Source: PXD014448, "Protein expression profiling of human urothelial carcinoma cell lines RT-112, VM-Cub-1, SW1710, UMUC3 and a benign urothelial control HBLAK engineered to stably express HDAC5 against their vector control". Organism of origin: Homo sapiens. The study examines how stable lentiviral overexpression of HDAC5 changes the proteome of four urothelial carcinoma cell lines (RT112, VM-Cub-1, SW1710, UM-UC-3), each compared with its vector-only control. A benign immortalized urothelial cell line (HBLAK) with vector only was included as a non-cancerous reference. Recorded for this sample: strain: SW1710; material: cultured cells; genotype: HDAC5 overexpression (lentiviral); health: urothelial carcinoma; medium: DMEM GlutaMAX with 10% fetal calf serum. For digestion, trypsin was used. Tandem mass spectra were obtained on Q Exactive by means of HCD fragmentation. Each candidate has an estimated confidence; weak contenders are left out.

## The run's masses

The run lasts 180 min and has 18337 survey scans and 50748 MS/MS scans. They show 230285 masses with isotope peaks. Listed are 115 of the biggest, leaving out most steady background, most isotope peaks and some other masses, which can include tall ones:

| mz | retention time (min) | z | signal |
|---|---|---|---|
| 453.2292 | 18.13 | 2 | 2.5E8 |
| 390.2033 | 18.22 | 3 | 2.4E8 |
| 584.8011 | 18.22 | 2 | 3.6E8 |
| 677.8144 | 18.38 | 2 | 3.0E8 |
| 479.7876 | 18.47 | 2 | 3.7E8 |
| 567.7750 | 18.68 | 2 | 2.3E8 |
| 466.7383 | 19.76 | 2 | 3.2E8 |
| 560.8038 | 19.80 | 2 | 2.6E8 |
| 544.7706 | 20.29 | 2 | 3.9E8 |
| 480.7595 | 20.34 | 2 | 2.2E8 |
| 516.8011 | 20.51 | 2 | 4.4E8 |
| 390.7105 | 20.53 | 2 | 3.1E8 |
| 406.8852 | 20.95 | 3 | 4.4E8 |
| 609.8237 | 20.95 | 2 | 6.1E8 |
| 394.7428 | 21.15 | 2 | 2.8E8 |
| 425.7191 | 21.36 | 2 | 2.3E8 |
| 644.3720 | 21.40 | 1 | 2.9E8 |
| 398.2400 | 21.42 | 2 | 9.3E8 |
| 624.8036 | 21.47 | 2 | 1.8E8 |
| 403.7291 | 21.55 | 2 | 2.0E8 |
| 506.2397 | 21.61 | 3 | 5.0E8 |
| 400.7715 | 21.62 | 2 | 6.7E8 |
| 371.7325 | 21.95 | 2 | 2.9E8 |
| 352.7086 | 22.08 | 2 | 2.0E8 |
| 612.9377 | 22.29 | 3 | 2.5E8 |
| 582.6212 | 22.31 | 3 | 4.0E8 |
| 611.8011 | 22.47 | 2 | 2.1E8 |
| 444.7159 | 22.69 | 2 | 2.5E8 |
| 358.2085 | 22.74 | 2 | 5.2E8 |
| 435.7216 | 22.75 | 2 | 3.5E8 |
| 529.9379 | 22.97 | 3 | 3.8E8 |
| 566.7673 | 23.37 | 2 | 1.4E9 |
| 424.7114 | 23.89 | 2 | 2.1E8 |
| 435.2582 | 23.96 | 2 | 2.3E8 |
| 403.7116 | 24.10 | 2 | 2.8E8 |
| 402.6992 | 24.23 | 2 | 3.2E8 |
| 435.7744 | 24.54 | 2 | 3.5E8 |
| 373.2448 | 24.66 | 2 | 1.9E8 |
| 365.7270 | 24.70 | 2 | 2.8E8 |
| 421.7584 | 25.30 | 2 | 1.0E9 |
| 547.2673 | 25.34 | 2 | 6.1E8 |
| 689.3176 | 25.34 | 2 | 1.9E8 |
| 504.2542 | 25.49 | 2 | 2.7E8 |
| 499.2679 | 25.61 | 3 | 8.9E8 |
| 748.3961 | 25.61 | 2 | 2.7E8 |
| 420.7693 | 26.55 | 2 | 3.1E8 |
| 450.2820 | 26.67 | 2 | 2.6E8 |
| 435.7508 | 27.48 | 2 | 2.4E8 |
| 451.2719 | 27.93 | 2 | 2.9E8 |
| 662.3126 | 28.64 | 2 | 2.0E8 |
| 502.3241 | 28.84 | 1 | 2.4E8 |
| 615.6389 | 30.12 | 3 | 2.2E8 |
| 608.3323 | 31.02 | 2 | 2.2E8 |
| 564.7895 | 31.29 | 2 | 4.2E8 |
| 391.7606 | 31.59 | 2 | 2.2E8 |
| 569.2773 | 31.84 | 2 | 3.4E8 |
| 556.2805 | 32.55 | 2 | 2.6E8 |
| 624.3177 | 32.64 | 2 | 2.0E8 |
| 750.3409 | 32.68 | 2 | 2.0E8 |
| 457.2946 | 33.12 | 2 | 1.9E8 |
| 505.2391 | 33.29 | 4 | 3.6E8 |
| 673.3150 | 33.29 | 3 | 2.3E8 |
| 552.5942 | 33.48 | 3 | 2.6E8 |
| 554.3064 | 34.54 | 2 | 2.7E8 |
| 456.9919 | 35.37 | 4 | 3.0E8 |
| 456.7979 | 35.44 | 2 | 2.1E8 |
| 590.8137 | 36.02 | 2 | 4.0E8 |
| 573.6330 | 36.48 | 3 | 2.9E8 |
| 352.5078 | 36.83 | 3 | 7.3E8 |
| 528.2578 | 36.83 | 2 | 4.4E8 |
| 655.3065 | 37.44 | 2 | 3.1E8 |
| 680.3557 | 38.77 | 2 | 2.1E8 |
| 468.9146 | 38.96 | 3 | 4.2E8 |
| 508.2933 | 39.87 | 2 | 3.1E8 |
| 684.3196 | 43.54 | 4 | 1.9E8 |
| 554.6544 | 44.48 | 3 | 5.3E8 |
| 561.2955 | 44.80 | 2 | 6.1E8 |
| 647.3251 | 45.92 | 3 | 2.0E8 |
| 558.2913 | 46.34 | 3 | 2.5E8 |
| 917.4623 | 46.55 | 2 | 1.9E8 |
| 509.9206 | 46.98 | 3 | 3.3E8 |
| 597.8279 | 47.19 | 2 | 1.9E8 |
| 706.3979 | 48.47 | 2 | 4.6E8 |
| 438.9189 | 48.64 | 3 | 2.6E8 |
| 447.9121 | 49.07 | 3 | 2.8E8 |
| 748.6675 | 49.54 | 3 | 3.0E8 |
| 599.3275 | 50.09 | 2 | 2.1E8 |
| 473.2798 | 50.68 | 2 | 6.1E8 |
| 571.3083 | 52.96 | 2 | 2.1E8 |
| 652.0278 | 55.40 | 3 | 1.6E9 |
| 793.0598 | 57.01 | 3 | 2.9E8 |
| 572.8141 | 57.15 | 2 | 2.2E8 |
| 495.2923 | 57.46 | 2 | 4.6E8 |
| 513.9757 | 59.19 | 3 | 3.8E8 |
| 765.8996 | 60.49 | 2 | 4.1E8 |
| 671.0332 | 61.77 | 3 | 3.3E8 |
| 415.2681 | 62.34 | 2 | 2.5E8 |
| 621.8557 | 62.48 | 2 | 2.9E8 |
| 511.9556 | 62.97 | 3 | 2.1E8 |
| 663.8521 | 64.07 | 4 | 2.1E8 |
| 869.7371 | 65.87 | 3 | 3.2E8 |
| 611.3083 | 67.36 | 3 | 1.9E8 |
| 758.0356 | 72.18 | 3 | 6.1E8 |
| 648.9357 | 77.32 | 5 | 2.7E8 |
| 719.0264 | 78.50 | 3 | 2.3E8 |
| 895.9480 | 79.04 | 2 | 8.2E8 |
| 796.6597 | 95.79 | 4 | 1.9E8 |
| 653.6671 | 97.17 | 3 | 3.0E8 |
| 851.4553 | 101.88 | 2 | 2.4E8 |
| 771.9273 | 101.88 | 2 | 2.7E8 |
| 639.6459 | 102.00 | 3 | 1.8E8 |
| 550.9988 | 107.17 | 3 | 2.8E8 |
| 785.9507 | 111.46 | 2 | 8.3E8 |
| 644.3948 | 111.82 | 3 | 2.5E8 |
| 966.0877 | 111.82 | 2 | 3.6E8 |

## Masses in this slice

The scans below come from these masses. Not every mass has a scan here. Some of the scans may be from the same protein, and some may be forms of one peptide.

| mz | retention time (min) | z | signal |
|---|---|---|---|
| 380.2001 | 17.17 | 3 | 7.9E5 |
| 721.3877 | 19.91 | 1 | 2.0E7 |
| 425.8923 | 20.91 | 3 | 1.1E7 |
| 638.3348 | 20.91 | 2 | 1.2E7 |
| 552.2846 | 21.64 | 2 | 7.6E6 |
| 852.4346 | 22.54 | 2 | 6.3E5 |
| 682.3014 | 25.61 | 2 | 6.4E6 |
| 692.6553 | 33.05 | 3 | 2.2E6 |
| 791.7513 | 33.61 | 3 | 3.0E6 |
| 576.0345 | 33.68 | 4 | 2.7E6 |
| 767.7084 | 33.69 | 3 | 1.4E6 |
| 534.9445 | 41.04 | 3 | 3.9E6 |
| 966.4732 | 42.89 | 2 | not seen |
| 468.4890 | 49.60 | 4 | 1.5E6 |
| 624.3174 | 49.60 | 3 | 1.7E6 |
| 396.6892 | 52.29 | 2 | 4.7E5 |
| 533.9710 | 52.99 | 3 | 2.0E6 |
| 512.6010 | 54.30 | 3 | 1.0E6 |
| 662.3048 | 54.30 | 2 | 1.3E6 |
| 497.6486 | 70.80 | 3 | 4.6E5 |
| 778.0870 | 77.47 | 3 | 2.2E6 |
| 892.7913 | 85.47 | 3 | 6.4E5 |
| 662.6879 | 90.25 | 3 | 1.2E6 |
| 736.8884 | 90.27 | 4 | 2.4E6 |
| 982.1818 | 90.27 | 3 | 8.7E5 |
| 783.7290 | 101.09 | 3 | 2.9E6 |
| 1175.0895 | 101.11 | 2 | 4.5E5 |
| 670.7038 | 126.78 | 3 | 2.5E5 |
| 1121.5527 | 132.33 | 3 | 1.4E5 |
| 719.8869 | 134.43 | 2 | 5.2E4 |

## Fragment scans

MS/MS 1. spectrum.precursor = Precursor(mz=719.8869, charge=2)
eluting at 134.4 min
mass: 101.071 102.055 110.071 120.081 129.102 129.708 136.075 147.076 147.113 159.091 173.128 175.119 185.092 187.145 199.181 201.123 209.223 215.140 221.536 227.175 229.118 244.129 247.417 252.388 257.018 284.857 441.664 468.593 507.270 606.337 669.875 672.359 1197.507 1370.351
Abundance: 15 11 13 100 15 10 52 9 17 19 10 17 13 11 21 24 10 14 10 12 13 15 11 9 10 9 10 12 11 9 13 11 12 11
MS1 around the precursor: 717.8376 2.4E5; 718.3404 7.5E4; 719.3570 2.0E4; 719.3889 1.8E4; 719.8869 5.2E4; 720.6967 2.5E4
Match: no confident match

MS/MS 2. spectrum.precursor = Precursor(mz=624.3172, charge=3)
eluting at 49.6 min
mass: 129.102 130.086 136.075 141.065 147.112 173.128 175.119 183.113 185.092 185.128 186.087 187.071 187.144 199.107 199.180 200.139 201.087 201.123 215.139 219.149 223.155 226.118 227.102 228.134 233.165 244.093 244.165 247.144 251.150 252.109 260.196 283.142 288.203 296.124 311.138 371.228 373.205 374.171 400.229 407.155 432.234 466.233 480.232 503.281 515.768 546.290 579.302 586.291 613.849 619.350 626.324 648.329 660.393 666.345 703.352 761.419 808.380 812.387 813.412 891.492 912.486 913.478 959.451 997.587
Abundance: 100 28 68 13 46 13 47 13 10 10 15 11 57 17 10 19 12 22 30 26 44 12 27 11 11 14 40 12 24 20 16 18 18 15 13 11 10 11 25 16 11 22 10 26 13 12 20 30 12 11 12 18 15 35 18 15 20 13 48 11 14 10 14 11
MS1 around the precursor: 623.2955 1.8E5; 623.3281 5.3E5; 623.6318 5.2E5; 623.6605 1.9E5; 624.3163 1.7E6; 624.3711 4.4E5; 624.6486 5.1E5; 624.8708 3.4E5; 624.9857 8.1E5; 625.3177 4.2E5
Match: ADKRDPEFVFYDQLK
Confidence: secure, 99%
Peaks accounted for:
| m/z | ion |
|---|---|
| 129.102 | y1-H2O+ |
| 130.086 | y1-NH3+ |
| 136.075 | immonium Y |
| 147.112 | y1+ |
| 187.071 | b2+ |
| 260.196 | y2+ |
| 371.228 | y3-NH3+ |
| 374.171 | PEF internal |
| 400.229 | DKR internal |
| 407.155 | YDQ internal |
| 480.232 | b8++ |
| 503.281 | y4+ |
| 586.291 | b5+ |
| 648.329 | y5-H2O+ |
| 666.345 | y5+ |
| 812.387 | b7+ |
| 813.412 | y6+ |
| 912.486 | y7+ |
| 959.451 | b8+ |

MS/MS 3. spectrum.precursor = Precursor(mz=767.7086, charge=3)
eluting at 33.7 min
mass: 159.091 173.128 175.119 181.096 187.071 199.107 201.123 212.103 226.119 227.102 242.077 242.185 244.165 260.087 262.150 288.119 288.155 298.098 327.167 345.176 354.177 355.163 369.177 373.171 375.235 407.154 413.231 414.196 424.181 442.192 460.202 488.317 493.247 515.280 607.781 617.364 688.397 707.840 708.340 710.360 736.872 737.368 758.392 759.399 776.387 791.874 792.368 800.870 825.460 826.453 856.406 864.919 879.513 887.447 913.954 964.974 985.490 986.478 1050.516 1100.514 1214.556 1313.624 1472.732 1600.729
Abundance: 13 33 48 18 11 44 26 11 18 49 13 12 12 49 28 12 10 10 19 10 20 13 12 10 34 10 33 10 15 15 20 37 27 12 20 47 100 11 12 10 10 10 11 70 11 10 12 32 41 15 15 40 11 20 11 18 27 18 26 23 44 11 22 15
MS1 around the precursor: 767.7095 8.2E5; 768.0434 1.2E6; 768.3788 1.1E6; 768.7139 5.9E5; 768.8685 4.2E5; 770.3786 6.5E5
Match: GDSLSLKGETVNDC(cam)HAEIISR
Confidence: secure, 99%
Peaks accounted for:
| m/z | ion |
|---|---|
| 173.128 | SL-CO internal |
| 175.119 | y1+ |
| 187.071 | GE internal |
| 201.123 | SL internal |
| 242.077 | b3-H2O+ |
| 242.185 | LK internal |
| 260.087 | b3+ |
| 262.150 | y2+ |
| 288.119 | GET internal |
| 288.155 | SLS internal |
| 298.098 | C(cam)H internal |
| 345.176 | a4+ |
| 355.163 | b4-H2O+ |
| 373.171 | b4+ |
| 375.235 | y3+ |
| 413.231 | y7++ |
| 442.192 | b5-H2O+ |
| 460.202 | b5+ |
| 488.317 | y4+ |
| 493.247 | y8++ |
| 607.781 | y10++ |
| 617.364 | y5+ |
| 688.397 | y6+ |
| 707.840 | y12++ |
| 708.340 | y12++ isotope |
| 710.360 | y19+++ |
| 791.874 | y14-H2O++ |
| 792.368 | y14-H2O++ isotope |
| 800.870 | y14++ |
| 825.460 | y7+ |
| 856.406 | y15-NH3++ |
| 864.919 | y15++ |
| 887.447 | b9+ |
| 964.974 | y17++ |
| 985.490 | y8+ |
| 1100.514 | y9+ |
| 1214.556 | y10+ |
| 1313.624 | y11+ |
| 1600.729 | y14+ |

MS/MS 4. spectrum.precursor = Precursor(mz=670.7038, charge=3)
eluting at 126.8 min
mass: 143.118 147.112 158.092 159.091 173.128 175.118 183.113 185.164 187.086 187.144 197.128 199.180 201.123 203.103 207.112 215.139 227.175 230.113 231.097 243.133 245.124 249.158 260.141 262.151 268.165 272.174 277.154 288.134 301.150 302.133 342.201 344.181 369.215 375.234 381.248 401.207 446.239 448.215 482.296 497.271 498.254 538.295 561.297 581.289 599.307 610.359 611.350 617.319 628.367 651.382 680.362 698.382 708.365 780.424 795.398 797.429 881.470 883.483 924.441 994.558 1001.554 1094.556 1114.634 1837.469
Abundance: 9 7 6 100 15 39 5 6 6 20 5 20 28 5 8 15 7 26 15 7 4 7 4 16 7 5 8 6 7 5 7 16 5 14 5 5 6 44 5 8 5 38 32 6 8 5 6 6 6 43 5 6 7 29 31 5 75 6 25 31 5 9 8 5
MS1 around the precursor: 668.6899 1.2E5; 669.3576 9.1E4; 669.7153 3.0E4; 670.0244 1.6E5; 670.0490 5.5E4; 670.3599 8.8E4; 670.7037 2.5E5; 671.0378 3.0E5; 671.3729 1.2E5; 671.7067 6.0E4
Match: TQATLLTTWLTELYLSR
Confidence: secure, 99%
Peaks accounted for:
| m/z | ion |
|---|---|
| 158.092 | y1-NH3+ |
| 159.091 | immonium W |
| 173.128 | LS-CO internal |
| 175.118 | y1+ |
| 183.113 | LS-H2O internal |
| 187.144 | TL-CO internal |
| 197.128 | TL-H2O internal |
| 199.180 | LL-CO internal |
| 201.123 | LS internal |
| 203.103 | TT internal |
| 215.139 | TL internal |
| 227.175 | LL internal |
| 230.113 | b2+ |
| 231.097 | TE internal |
| 243.133 | EL internal |
| 245.124 | y2-NH3+ |
| 249.158 | LY-CO internal |
| 260.141 | TW-CO internal |
| 262.151 | y2+ |
| 277.154 | LY internal |
| 288.134 | TW internal |
| 301.150 | b3+ |
| 344.181 | LTE internal |
| 375.234 | y3+ |
| 497.271 | b5-H2O+ |
| 498.254 | b5-NH3+ |
| 538.295 | y4+ |
| 610.359 | b6-H2O+ |
| 628.367 | b6+ |
| 651.382 | y5+ |
| 780.424 | y6+ |
| 881.470 | y7+ |
| 994.558 | y8+ |

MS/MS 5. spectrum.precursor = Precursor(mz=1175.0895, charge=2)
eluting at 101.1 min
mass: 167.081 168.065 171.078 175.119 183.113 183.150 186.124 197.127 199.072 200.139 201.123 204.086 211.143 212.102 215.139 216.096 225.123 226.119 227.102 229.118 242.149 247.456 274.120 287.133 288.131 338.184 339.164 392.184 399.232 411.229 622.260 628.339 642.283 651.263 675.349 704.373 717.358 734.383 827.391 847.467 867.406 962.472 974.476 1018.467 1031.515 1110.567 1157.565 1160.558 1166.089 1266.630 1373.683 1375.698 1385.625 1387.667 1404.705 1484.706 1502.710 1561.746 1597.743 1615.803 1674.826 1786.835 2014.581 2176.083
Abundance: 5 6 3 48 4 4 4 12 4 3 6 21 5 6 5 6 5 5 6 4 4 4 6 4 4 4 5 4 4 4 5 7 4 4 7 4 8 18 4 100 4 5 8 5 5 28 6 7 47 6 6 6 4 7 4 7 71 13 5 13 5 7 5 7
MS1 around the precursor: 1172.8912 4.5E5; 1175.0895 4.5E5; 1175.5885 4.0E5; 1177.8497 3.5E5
Match: ELRFEIGEGENLDLPYGLER
Confidence: secure, 99%
Peaks accounted for:
| m/z | ion |
|---|---|
| 175.119 | y1+ |
| 183.150 | LP-CO internal |
| 201.123 | LD-CO internal |
| 211.143 | LP internal |
| 215.139 | a2+ |
| 225.123 | b2-H2O+ |
| 229.118 | LD internal |
| 287.133 | y2-NH3+ |
| 399.232 | b3+ |
| 675.349 | b5+ |
| 717.358 | y6-NH3+ |
| 734.383 | y6+ |
| 847.467 | y7+ |
| 1031.515 | b9+ |
| 1110.567 | y19++ |
| 1160.558 | b10+ |
| 1166.089 | parent-H2O++ |
| 1484.706 | b13-H2O+ |
| 1502.710 | b13+ |
| 1561.746 | y14+ |
| 1615.803 | b14+ |
| 1674.826 | y15+ |
| 1786.835 | y16-NH3+ |

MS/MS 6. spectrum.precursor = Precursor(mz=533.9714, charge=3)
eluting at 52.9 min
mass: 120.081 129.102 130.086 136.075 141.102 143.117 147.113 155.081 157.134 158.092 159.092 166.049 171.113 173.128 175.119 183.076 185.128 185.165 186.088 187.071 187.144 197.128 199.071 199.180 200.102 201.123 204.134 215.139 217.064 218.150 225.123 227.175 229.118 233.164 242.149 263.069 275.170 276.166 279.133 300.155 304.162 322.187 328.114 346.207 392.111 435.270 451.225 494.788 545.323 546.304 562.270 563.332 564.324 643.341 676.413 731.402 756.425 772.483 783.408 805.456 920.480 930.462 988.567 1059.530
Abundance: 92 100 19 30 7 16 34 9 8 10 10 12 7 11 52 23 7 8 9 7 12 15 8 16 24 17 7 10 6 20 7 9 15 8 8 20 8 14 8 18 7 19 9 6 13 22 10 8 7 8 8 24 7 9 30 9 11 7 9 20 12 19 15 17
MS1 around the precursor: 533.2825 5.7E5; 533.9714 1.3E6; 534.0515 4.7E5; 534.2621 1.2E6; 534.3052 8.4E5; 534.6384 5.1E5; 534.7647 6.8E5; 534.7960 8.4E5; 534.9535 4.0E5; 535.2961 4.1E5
Match: AQLDAISEKVDVIAK
Confidence: probable, 90%
Peaks accounted for:
| m/z | ion |
|---|---|
| 129.102 | y1-H2O+ |
| 130.086 | y1-NH3+ |
| 147.113 | y1+ |
| 183.076 | b2-NH3+ |
| 200.102 | b2+ |
| 201.123 | y2-NH3+ |
| 218.150 | y2+ |
| 494.788 | y9++ |
| 545.323 | y5+ |
| 756.425 | y14-NH3++ |
| 988.567 | y9+ |
Likely also present: M(ox)DELQLFR (2+, m/z 534.26): y1+ 175.119, b2+ 263.069, y2+ 322.187, b3+ 392.111, y3+ 435.270, y4+ 563.332, y5+ 676.413, y6+ 805.456, y7+ 920.480

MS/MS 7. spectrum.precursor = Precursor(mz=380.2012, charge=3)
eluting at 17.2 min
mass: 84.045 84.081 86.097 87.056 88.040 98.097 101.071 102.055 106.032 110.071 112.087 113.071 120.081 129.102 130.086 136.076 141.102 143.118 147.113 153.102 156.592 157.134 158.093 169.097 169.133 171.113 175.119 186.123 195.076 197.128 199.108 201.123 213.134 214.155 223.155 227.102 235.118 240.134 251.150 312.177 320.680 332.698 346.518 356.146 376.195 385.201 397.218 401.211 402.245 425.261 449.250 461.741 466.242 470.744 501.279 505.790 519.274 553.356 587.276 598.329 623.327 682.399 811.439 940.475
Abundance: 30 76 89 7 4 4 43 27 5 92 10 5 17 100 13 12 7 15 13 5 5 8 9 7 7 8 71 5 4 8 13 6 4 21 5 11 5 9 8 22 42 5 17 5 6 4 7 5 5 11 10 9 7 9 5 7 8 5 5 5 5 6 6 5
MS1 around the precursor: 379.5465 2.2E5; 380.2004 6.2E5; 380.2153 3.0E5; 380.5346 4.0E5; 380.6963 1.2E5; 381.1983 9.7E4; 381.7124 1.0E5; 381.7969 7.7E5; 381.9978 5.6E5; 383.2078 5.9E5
Match: TPEEEKLHR
Confidence: secure, 99%
Peaks accounted for:
| m/z | ion |
|---|---|
| 84.045 | immonium E-H2O |
| 84.081 | immonium K-NH3 |
| 86.097 | immonium L/I |
| 102.055 | immonium E |
| 110.071 | immonium H |
| 112.087 | immonium R-NH3 |
| 156.592 | y2++ |
| 158.093 | y1-NH3+ |
| 171.113 | a2+ |
| 175.119 | y1+ |
| 199.108 | b2+ |
| 213.134 | y3++ |
| 312.177 | y2+ |
| 332.698 | y5-H2O++ |
| 346.518 | y8+++ |
| 356.146 | PEE internal |
| 397.218 | y6-H2O++ |
| 425.261 | y3+ |
| 461.741 | y7-H2O++ |
| 470.744 | y7++ |
| 519.274 | y8++ |
| 553.356 | y4+ |
| 682.399 | y5+ |
| 811.439 | y6+ |
| 940.475 | y7+ |

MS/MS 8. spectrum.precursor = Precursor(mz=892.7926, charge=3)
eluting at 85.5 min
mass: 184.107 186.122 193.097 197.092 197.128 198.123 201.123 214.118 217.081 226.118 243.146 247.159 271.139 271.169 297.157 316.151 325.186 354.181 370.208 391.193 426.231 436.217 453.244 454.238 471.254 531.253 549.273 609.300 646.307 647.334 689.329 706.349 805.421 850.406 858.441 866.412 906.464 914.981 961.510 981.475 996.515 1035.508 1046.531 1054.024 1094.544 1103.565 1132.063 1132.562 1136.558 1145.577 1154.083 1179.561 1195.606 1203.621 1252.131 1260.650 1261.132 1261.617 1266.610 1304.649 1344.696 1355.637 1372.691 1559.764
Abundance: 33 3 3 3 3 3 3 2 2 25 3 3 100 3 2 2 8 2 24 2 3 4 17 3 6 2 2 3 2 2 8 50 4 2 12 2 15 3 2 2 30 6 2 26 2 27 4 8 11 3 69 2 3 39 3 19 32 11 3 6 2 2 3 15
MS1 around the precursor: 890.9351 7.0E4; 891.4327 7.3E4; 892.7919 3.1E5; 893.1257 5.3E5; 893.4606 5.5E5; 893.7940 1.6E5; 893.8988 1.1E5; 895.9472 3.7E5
Match: (cam)-VNVTVDYIRPASPATETVPAFSER
Confidence: probable, 85%
Peaks accounted for:
| m/z | ion |
|---|---|
| 186.122 | NV-CO internal |
| 197.128 | VP internal |
| 201.123 | VT internal |
| 214.118 | NV internal |
| 217.081 | SE internal |
| 243.146 | a2+ |
| 271.139 | b2+ |
| 316.151 | TVD internal |
| 370.208 | b3+ |
| 391.193 | y3+ |
| 453.244 | b4-H2O+ |
| 471.254 | b4+ |
| 609.300 | y5+ |
| 689.329 | y6-NH3+ |
| 706.349 | y6+ |
| 805.421 | y7+ |
| 858.441 | y16++ |
| 906.464 | y8+ |
| 914.981 | y17++ |
| 961.510 | b8+ |
| 996.515 | y18++ |
| 1035.508 | y9+ |
| 1054.024 | y19++ |
| 1094.544 | y20-H2O++ |
| 1103.565 | y20++ |
| 1136.558 | y10+ |
| 1145.577 | y21-NH3++ |
| 1154.083 | y21++ |
| 1203.621 | y22++ |
| 1252.131 | y23-NH3++ |
| 1260.650 | y23++ |
| 1304.649 | y12+ |
| 1559.764 | y15+ |

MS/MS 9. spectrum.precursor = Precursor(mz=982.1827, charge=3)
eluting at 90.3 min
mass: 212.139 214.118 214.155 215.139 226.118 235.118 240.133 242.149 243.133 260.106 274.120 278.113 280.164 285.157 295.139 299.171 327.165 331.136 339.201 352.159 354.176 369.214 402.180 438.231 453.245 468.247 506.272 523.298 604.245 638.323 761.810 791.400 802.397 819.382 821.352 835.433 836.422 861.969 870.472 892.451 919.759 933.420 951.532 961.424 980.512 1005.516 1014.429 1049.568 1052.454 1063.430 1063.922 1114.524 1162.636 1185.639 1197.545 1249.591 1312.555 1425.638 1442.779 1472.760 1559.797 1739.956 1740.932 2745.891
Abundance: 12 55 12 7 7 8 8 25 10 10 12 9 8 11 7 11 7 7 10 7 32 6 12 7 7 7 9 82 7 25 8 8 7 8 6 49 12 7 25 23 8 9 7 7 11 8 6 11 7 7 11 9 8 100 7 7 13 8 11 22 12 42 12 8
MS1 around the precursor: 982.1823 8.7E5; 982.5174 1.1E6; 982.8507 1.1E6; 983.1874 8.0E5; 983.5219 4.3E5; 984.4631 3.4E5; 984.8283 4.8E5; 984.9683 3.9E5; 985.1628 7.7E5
Match: NVASVC(cam)LQIGYPTVASVPHSIIN(deam)GYKR
Confidence: probable, 90%
Peaks accounted for:
| m/z | ion |
|---|---|
| 214.118 | b2+ |
| 214.155 | LQ-CO internal |
| 235.118 | PH internal |
| 242.149 | LQ internal |
| 260.106 | VC(cam) internal |
| 274.120 | C(cam)L internal |
| 285.157 | b3+ |
| 299.171 | QIG internal |
| 354.176 | b4-H2O+ |
| 369.214 | PTVA internal |
| 402.180 | C(cam)LQ internal |
| 453.245 | b5-H2O+ |
| 506.272 | y4-NH3+ |
| 523.298 | y4+ |
| 638.323 | y5+ |
| 861.969 | y16-NH3++ |
| 870.472 | y16++ |
| 951.532 | y8+ |
| 980.512 | y18++ |
| 1185.639 | y10+ |
| 1442.779 | y13+ |
| 1739.956 | y16+ |

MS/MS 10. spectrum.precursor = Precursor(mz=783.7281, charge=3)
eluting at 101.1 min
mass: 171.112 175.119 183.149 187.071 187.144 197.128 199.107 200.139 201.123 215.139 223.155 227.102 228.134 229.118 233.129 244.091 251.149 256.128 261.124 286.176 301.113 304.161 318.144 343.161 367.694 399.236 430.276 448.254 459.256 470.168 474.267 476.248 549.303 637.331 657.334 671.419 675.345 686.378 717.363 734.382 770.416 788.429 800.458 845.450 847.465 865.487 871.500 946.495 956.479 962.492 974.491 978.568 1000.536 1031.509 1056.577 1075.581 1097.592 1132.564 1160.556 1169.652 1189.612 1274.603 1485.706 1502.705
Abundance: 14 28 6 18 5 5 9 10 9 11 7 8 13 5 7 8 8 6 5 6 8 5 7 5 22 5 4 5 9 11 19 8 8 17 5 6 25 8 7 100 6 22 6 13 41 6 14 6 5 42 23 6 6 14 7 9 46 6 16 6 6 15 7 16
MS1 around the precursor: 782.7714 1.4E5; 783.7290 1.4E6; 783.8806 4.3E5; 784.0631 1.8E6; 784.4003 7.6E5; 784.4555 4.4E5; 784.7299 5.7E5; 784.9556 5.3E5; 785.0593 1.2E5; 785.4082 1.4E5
Same neutral mass as scan 5, at another charge and at about the same time. The peaks in common include scan 5's b3+, b5+, b9+, b10+, b13+, y1+, y6+ and y7+.
Match: ELRFEIGEGENLDLPYGLER
Confidence: secure, 99%
Peaks accounted for:
| m/z | ion |
|---|---|
| 171.112 | IG internal |
| 175.119 | y1+ |
| 187.071 | GE internal |
| 200.139 | NL-CO internal |
| 201.123 | LD-CO internal |
| 215.139 | a2+ |
| 228.134 | NL internal |
| 229.118 | LD internal |
| 233.129 | PY-CO internal |
| 244.091 | EN internal |
| 261.124 | PY internal |
| 301.113 | GEN internal |
| 304.161 | y2+ |
| 318.144 | PYG internal |
| 343.161 | NLD internal |
| 367.694 | y6++ |
| 399.236 | b3+ |
| 474.267 | y4+ |
| 637.331 | y5+ |
| 657.334 | b5-H2O+ |
| 675.345 | b5+ |
| 734.382 | y6+ |
| 770.416 | b6-H2O+ |
| 788.429 | b6+ |
| 845.450 | b7+ |
| 847.465 | y7+ |
| 946.495 | a8+ |
| 956.479 | b8-H2O+ |
| 962.492 | y8+ |
| 974.491 | b8+ |
| 1031.509 | b9+ |
| 1075.581 | y9+ |
| 1132.564 | a10+ |
| 1160.556 | b10+ |
| 1189.612 | y10+ |
| 1274.603 | b11+ |
| 1502.705 | b13+ |

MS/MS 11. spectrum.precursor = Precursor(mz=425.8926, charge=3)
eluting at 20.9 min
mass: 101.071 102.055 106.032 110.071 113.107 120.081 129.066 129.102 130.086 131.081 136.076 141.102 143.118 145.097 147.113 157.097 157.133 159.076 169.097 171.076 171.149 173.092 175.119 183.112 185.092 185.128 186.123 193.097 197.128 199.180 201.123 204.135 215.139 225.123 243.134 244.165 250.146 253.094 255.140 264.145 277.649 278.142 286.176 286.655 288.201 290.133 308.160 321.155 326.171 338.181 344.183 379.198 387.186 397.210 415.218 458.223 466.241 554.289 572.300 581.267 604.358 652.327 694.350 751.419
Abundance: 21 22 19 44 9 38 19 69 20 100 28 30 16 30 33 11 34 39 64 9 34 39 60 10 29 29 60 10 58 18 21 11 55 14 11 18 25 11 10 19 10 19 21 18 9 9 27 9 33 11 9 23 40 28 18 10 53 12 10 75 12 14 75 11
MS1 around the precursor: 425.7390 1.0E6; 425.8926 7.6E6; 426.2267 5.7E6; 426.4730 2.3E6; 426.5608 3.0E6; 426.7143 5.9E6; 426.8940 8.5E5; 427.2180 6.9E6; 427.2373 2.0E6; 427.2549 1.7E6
Match: TSPASKDQRTGK
Confidence: probable, 90%
Peaks accounted for:
| m/z | ion |
|---|---|
| 101.071 | immonium Q |
| 129.102 | y1-H2O+ |
| 130.086 | y1-NH3+ |
| 147.113 | y1+ |
| 171.076 | b2-H2O+ |
| 186.123 | y2-H2O+ |
| 204.135 | y2+ |
| 277.649 | b6-H2O++ |
| 278.142 | b6-NH3++ |
| 286.655 | b6++ |
| 554.289 | b6-H2O+ |
| 572.300 | b6+ |

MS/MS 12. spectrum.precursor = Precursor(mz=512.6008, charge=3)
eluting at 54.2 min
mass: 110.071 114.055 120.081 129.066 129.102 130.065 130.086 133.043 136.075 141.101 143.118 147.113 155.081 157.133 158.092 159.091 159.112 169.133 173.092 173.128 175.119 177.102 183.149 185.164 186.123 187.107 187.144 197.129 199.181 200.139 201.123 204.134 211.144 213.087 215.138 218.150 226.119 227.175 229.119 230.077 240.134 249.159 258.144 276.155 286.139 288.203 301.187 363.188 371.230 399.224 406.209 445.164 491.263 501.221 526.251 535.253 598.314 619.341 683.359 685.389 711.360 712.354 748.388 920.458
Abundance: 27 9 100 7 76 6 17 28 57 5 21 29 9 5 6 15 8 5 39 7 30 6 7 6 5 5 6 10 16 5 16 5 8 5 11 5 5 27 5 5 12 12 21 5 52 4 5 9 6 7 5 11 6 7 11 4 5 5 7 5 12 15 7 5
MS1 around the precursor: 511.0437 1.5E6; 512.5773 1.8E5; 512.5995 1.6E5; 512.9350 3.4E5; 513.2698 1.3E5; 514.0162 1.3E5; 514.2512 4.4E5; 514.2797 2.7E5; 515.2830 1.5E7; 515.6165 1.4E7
Match: (ac)-AC(cam)ARPLISVYSEK
Confidence: secure, 99%
Peaks accounted for:
| m/z | ion |
|---|---|
| 114.055 | b1+ |
| 129.102 | y1-H2O+ |
| 130.086 | y1-NH3+ |
| 133.043 | immonium C(cam) |
| 136.075 | immonium Y |
| 147.113 | y1+ |
| 173.092 | y3-H2O++ |
| 258.144 | y2-H2O+ |
| 276.155 | y2+ |
| 363.188 | y3+ |
| 501.221 | b4+ |
| 526.251 | y4+ |
| 711.360 | b6+ |
| 712.354 | y6+ |

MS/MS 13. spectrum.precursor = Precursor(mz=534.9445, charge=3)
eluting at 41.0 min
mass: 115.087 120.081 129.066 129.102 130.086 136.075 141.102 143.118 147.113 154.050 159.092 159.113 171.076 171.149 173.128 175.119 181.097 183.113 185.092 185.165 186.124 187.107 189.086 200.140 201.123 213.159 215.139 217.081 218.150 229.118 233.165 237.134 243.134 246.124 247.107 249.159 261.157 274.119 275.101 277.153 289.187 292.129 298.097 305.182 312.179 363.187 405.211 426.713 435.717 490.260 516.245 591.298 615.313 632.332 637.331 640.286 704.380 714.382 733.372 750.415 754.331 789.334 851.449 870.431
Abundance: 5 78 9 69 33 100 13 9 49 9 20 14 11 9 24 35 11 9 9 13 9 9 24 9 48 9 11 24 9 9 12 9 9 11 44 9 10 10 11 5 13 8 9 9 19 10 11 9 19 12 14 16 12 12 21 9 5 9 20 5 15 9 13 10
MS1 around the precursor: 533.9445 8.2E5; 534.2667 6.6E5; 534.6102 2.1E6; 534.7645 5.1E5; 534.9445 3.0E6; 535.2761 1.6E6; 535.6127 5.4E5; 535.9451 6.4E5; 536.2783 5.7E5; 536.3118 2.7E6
Match: HC(cam)LSAANVIFGQTGK
Confidence: probable, 90%
Also possible: QYELVVHTDIDAAK picked at isotope +1 - outside chance, 5%
More than one peptide fits the precursor and some of the fragments.
Peaks accounted for under the best match:
| m/z | ion |
|---|---|
| 120.081 | immonium F |
| 129.102 | y1-H2O+ |
| 130.086 | y1-NH3+ |
| 147.113 | y1+ |
| 186.124 | y2-H2O+ |
| 187.107 | y2-NH3+ |
| 298.097 | b2+ |
| 305.182 | y3+ |
| 490.260 | y5+ |
| 637.331 | y6+ |
| 640.286 | b6+ |
| 733.372 | y14++ |
| 750.415 | y7+ |
| 754.331 | b7+ |

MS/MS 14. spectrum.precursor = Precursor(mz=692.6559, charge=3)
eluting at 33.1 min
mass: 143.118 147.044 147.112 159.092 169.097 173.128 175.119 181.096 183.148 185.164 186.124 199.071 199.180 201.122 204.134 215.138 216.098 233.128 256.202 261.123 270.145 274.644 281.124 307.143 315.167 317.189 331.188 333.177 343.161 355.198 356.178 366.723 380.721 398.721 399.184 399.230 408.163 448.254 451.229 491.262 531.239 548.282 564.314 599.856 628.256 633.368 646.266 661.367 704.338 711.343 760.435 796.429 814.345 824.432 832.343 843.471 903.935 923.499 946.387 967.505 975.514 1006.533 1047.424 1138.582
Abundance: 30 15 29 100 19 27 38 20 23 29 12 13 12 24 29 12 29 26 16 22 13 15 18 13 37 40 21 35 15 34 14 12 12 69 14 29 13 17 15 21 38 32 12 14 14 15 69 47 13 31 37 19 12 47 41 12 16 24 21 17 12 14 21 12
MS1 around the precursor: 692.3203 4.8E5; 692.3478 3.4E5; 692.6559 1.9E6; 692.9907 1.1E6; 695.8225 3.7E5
Match: DGGGEVSSQGPEDSLLGTQSR
Confidence: uncertain, 60%
Peaks accounted for:
| m/z | ion |
|---|---|
| 175.119 | y1+ |
| 274.644 | y5++ |
| 331.188 | y6++ |
| 491.262 | y4+ |
| 548.282 | y5+ |
| 661.367 | y6+ |
| 843.471 | y8-H2O+ |

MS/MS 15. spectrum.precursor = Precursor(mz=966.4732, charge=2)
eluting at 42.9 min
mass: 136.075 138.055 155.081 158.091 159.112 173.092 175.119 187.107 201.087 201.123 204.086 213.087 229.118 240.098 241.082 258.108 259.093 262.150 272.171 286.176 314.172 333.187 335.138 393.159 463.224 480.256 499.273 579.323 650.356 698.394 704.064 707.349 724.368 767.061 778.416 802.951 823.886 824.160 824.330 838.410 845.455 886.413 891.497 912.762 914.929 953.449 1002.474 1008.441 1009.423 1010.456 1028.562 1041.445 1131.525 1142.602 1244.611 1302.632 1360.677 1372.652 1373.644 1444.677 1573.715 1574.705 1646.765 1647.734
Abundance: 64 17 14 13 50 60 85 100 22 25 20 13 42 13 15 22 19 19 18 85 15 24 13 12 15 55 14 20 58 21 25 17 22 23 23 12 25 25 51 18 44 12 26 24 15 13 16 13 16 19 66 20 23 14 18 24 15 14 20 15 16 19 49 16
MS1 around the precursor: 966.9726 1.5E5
Match: SVVSEQC(cam)NHLQAVFASR
Confidence: secure, 99%
Peaks accounted for:
| m/z | ion |
|---|---|
| 158.091 | y1-NH3+ |
| 159.112 | a2+ |
| 175.119 | y1+ |
| 187.107 | b2+ |
| 240.098 | EQ-H2O internal |
| 258.108 | EQ internal |
| 262.150 | y2+ |
| 286.176 | b3+ |
| 333.187 | y3+ |
| 463.224 | y4-NH3+ |
| 480.256 | y4+ |
| 579.323 | y5+ |
| 650.356 | y6+ |
| 778.416 | y7+ |
| 823.886 | y14++ |
| 891.497 | y8+ |
| 1028.562 | y9+ |
| 1041.445 | b9+ |
| 1142.602 | y10+ |
| 1302.632 | y11+ |
| 1646.765 | y14+ |

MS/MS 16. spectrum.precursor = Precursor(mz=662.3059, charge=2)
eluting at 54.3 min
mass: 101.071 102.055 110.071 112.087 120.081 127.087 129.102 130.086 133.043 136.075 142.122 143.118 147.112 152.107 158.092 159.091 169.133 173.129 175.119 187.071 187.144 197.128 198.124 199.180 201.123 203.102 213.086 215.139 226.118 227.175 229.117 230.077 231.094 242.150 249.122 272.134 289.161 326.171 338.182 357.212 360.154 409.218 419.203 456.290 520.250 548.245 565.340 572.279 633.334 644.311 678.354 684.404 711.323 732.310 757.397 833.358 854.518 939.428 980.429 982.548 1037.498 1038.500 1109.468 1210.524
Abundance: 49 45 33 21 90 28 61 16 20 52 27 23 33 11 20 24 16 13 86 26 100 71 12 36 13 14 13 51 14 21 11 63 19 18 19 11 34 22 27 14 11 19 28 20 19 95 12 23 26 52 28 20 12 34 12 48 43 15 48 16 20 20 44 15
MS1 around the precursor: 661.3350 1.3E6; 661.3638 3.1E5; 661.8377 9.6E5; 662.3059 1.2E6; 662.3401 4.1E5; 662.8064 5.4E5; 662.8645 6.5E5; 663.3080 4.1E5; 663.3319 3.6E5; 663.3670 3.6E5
Match: LTEFTC(cam)YSFR
Confidence: secure, 99%
Peaks accounted for:
| m/z | ion |
|---|---|
| 102.055 | immonium E |
| 112.087 | immonium R-NH3 |
| 120.081 | immonium F |
| 133.043 | immonium C(cam) |
| 136.075 | immonium Y |
| 158.092 | y1-NH3+ |
| 175.119 | y1+ |
| 187.144 | a2+ |
| 197.128 | b2-H2O+ |
| 215.139 | b2+ |
| 326.171 | b3-H2O+ |
| 409.218 | y3+ |
| 572.279 | y4+ |
| 732.310 | y5+ |
| 833.358 | y6+ |
| 980.429 | y7+ |
| 1109.468 | y8+ |
| 1210.524 | y9+ |

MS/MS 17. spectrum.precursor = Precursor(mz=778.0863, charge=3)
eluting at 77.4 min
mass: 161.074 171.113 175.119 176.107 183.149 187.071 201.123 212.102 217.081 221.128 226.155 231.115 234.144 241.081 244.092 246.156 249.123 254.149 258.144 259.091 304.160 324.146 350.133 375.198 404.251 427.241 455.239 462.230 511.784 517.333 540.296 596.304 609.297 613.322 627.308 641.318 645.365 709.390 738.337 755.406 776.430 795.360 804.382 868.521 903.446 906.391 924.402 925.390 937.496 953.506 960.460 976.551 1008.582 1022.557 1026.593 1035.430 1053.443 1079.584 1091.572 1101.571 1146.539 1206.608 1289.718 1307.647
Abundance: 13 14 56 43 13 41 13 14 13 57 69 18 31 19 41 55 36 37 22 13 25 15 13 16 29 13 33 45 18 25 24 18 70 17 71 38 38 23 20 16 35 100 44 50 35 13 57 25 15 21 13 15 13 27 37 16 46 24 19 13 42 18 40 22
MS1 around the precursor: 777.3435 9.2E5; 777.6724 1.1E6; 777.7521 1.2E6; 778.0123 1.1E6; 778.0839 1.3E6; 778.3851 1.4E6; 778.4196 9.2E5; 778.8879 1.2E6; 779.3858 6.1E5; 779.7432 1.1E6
Match: none found

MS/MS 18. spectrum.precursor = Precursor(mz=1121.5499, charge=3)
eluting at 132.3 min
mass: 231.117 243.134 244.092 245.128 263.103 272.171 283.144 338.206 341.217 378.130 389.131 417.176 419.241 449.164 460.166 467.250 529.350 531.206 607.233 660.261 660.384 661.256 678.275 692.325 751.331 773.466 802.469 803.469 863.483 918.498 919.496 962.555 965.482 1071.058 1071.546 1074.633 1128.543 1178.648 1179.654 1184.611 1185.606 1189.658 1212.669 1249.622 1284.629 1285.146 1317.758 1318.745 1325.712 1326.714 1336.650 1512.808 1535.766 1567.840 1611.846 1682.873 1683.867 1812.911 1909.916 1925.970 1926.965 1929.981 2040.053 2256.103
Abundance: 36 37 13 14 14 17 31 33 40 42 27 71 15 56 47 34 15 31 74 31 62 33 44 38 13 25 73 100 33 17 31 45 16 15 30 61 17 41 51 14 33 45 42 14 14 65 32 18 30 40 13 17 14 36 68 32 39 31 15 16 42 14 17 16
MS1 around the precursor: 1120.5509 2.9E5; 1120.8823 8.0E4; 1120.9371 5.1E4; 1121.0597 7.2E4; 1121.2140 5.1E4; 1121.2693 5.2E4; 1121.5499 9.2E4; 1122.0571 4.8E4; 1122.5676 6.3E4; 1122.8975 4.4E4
Match: TTFDEAM(ox)ADLHTLSEDSYKDSTLIMQLLR picked at isotope +2
Confidence: probable, 90%
Peaks accounted for:
| m/z | ion |
|---|---|
| 529.350 | y4+ |
| 660.384 | y5+ |
| 773.466 | y6+ |
| 1074.633 | y9+ |
| 1189.658 | y10+ |
| 1317.758 | y11+ |
| 1567.840 | y13+ |
| 1682.873 | y14+ |
| 1683.867 | y14+ isotope |

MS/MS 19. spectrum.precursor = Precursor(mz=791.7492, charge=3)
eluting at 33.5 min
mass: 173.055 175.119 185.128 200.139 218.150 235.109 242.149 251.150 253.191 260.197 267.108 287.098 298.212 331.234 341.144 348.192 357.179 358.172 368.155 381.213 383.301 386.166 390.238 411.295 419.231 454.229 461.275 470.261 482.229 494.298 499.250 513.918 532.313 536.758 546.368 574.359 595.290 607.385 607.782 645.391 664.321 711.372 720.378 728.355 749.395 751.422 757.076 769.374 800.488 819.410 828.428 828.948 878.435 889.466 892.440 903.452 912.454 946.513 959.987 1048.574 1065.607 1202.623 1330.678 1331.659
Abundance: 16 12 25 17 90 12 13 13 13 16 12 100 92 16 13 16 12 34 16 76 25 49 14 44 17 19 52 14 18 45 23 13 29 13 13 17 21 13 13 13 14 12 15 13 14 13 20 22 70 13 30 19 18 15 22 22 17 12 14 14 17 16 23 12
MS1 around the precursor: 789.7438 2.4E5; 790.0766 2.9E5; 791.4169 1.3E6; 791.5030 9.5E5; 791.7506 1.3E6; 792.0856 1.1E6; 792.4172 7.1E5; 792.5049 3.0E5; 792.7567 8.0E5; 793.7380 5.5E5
Match: no confident match

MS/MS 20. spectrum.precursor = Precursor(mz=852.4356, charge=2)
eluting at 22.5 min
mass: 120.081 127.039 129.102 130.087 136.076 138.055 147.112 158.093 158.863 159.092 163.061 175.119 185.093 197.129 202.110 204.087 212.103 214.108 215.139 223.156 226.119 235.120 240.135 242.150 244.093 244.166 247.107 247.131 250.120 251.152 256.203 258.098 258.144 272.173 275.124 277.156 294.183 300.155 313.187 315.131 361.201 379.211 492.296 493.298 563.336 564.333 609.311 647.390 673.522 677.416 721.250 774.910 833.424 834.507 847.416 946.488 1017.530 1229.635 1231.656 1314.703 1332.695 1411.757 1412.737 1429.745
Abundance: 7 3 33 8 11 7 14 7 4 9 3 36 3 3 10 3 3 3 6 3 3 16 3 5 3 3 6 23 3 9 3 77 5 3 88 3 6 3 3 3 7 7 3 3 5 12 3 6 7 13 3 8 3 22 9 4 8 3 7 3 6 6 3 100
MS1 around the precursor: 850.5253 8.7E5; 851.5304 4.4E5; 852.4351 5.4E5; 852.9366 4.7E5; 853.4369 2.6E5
Match: HHPTTLAVGIC(cam)SPASR
Confidence: probable, 90%
Peaks accounted for:
| m/z | ion |
|---|---|
| 158.093 | y1-NH3+ |
| 175.119 | y1+ |
| 185.093 | SP internal |
| 197.129 | TL-H2O internal |
| 215.139 | TL internal |
| 235.120 | HP internal |
| 247.131 | a2+ |
| 275.124 | b2+ |
| 300.155 | PTT internal |
| 774.910 | y15-H2O++ |
| 847.416 | y8+ |
| 946.488 | y9+ |
| 1017.530 | y10+ |
| 1231.656 | y12+ |
| 1314.703 | y13-H2O+ |
| 1332.695 | y13+ |
| 1411.757 | y14-H2O+ |
| 1412.737 | y14-NH3+ |
| 1429.745 | y14+ |

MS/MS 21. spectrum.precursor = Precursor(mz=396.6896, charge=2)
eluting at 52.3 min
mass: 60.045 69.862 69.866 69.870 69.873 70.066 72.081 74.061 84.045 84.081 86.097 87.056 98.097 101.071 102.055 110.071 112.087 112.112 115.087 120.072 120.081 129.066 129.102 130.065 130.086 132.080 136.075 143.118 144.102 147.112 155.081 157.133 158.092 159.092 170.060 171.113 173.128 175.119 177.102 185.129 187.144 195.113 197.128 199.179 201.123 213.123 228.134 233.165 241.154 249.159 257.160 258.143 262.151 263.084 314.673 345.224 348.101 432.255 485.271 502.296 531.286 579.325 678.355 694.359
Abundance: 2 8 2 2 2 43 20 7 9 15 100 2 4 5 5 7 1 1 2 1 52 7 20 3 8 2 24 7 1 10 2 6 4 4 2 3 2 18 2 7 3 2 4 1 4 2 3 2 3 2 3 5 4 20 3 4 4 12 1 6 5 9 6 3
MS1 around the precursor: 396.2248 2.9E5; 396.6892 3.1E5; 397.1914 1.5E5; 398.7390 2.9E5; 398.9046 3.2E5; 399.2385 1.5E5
Match: C(pyrocam)FGGLQK
Confidence: outside chance, 35%
Peaks accounted for:
| m/z | ion |
|---|---|
| 84.045 | immonium Q-NH3 |
| 84.081 | immonium K-NH3 |
| 86.097 | immonium L/I |
| 101.071 | immonium Q |
| 120.081 | immonium F |
| 129.102 | y1-H2O+ |
| 130.086 | y1-NH3+ |
| 147.112 | y1+ |
| 228.134 | GGL internal |
| 257.160 | y2-H2O+ |
| 258.143 | y2-NH3+ |
| 263.084 | a2+ |
| 348.101 | b3+ |
| 485.271 | y5-NH3+ |
| 502.296 | y5+ |

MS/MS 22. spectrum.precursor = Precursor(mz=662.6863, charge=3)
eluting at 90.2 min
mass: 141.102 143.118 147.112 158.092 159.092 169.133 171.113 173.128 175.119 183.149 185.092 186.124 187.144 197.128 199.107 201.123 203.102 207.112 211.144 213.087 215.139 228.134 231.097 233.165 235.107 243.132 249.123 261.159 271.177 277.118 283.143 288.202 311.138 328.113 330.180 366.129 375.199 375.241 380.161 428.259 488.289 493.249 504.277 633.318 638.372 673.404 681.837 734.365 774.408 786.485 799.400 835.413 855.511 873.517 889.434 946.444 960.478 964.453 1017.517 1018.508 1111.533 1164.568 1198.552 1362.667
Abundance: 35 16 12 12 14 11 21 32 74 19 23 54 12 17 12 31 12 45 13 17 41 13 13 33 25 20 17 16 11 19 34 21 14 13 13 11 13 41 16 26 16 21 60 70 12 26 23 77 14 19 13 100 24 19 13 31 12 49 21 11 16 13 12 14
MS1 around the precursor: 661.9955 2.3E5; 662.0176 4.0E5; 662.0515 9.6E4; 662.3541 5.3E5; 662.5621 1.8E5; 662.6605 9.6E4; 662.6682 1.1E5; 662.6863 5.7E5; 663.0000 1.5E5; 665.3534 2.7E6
Match: GKKGPPGPPGSSGPPGPAGATGR picked at isotope +2
Confidence: uncertain, 50%
Also possible: GLGSRLERDVWSAPSSLR - outside chance, 10%
More than one peptide fits the precursor and some of the fragments.
Peaks accounted for under the best match:
| m/z | ion |
|---|---|
| 158.092 | y1-NH3+ |
| 175.119 | y1+ |
| 186.124 | b2+ |
| 633.318 | y15++ |
| 681.837 | y16++ |
| 1111.533 | y13+ |
| 1362.667 | y16+ |

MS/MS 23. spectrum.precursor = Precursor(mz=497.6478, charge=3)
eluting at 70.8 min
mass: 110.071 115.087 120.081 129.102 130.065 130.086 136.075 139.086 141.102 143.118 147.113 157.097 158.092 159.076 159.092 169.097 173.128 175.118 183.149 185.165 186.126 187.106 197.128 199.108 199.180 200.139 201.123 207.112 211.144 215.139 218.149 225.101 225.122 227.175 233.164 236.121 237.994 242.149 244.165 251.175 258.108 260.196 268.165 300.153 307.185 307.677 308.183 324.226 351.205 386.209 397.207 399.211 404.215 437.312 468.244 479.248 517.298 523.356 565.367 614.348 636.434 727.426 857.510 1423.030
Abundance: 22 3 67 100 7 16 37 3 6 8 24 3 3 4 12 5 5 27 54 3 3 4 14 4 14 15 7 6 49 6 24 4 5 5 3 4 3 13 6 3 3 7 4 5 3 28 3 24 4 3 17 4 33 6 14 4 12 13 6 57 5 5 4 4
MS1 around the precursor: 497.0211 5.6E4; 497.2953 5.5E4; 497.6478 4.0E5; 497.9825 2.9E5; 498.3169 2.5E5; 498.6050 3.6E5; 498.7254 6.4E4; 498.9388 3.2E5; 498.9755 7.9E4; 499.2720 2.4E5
Match: AKPLLLQLPIGEAK
Confidence: secure, 99%
Peaks accounted for:
| m/z | ion |
|---|---|
| 129.102 | y1-H2O+ |
| 130.086 | y1-NH3+ |
| 147.113 | y1+ |
| 197.128 | b4-NH3++ |
| 200.139 | b2+ |
| 201.123 | y2-NH3+ |
| 218.149 | y2+ |
| 258.108 | GEA internal |
| 268.165 | PIG internal |
| 300.153 | IGE internal |
| 307.677 | y6++ |
| 324.226 | PLL internal |
| 386.209 | y4-H2O+ |
| 397.207 | PIGE internal |
| 404.215 | y4+ |
| 437.312 | PLLL internal |
| 468.244 | PIGEA internal |
| 517.298 | y5+ |
| 523.356 | b5+ |
| 565.367 | PLLLQ internal |
| 614.348 | y6+ |
| 636.434 | b6+ |
| 727.426 | y7+ |

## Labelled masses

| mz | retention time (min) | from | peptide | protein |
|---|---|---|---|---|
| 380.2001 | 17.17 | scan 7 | TPEEEKLHR | LMAN2L |
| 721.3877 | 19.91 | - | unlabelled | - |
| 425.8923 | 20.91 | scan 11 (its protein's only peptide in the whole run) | TSPASKDQRTGK | BMP2K (rests on one peptide) |
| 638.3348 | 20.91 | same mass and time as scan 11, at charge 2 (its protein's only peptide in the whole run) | TSPASKDQRTGK | BMP2K (rests on one peptide) |
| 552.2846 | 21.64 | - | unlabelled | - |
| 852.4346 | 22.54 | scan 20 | HHPTTLAVGIC(cam)SPASR | CD70 |
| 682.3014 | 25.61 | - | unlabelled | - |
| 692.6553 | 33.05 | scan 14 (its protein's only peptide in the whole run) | DGGGEVSSQGPEDSLLGTQSR (uncertain) | GMIP, if the peptide is right (rests on one peptide) |
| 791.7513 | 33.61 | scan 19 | unlabelled | - |
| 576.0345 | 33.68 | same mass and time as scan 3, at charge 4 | GDSLSLKGETVNDC(cam)HAEIISR | ADAR |
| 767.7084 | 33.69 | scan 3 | GDSLSLKGETVNDC(cam)HAEIISR | ADAR |
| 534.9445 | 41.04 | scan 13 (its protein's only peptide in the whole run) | HC(cam)LSAANVIFGQTGK | KIFBP (rests on one peptide) |
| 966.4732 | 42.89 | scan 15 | SVVSEQC(cam)NHLQAVFASR | GPC4 |
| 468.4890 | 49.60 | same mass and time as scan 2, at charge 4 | ADKRDPEFVFYDQLK | NCLN |
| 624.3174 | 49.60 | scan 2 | ADKRDPEFVFYDQLK | NCLN |
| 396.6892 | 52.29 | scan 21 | C(pyrocam)FGGLQK (only a guess) | ESD, if the peptide is right |
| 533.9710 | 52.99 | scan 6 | AQLDAISEKVDVIAK | EARS2 |
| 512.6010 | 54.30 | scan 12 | (ac)-AC(cam)ARPLISVYSEK | RPL4 |
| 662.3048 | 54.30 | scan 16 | LTEFTC(cam)YSFR | FNDC3B |
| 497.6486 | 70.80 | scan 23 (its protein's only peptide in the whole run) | AKPLLLQLPIGEAK | GFM2 (rests on one peptide) |
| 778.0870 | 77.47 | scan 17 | unlabelled | - |
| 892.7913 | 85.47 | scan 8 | (cam)-VNVTVDYIRPASPATETVPAFSER | SND1 |
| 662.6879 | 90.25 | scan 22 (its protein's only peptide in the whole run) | GKKGPPGPPGSSGPPGPAGATGR picked at isotope +2 (uncertain) | COL4A4, if the peptide is right (rests on one peptide) |
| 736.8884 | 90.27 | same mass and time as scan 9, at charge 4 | NVASVC(cam)LQIGYPTVASVPHSIIN(deam)GYKR | RPLP0 |
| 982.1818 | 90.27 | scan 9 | NVASVC(cam)LQIGYPTVASVPHSIIN(deam)GYKR | RPLP0 |
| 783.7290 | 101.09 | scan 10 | ELRFEIGEGENLDLPYGLER | FKBP4 |
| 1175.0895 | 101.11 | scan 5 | ELRFEIGEGENLDLPYGLER | FKBP4 |
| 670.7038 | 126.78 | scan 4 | TQATLLTTWLTELYLSR | VPS18 |
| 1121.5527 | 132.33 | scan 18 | TTFDEAM(ox)ADLHTLSEDSYKDSTLIMQLLR picked at isotope +2 | SFN |
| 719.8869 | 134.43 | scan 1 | unlabelled | - |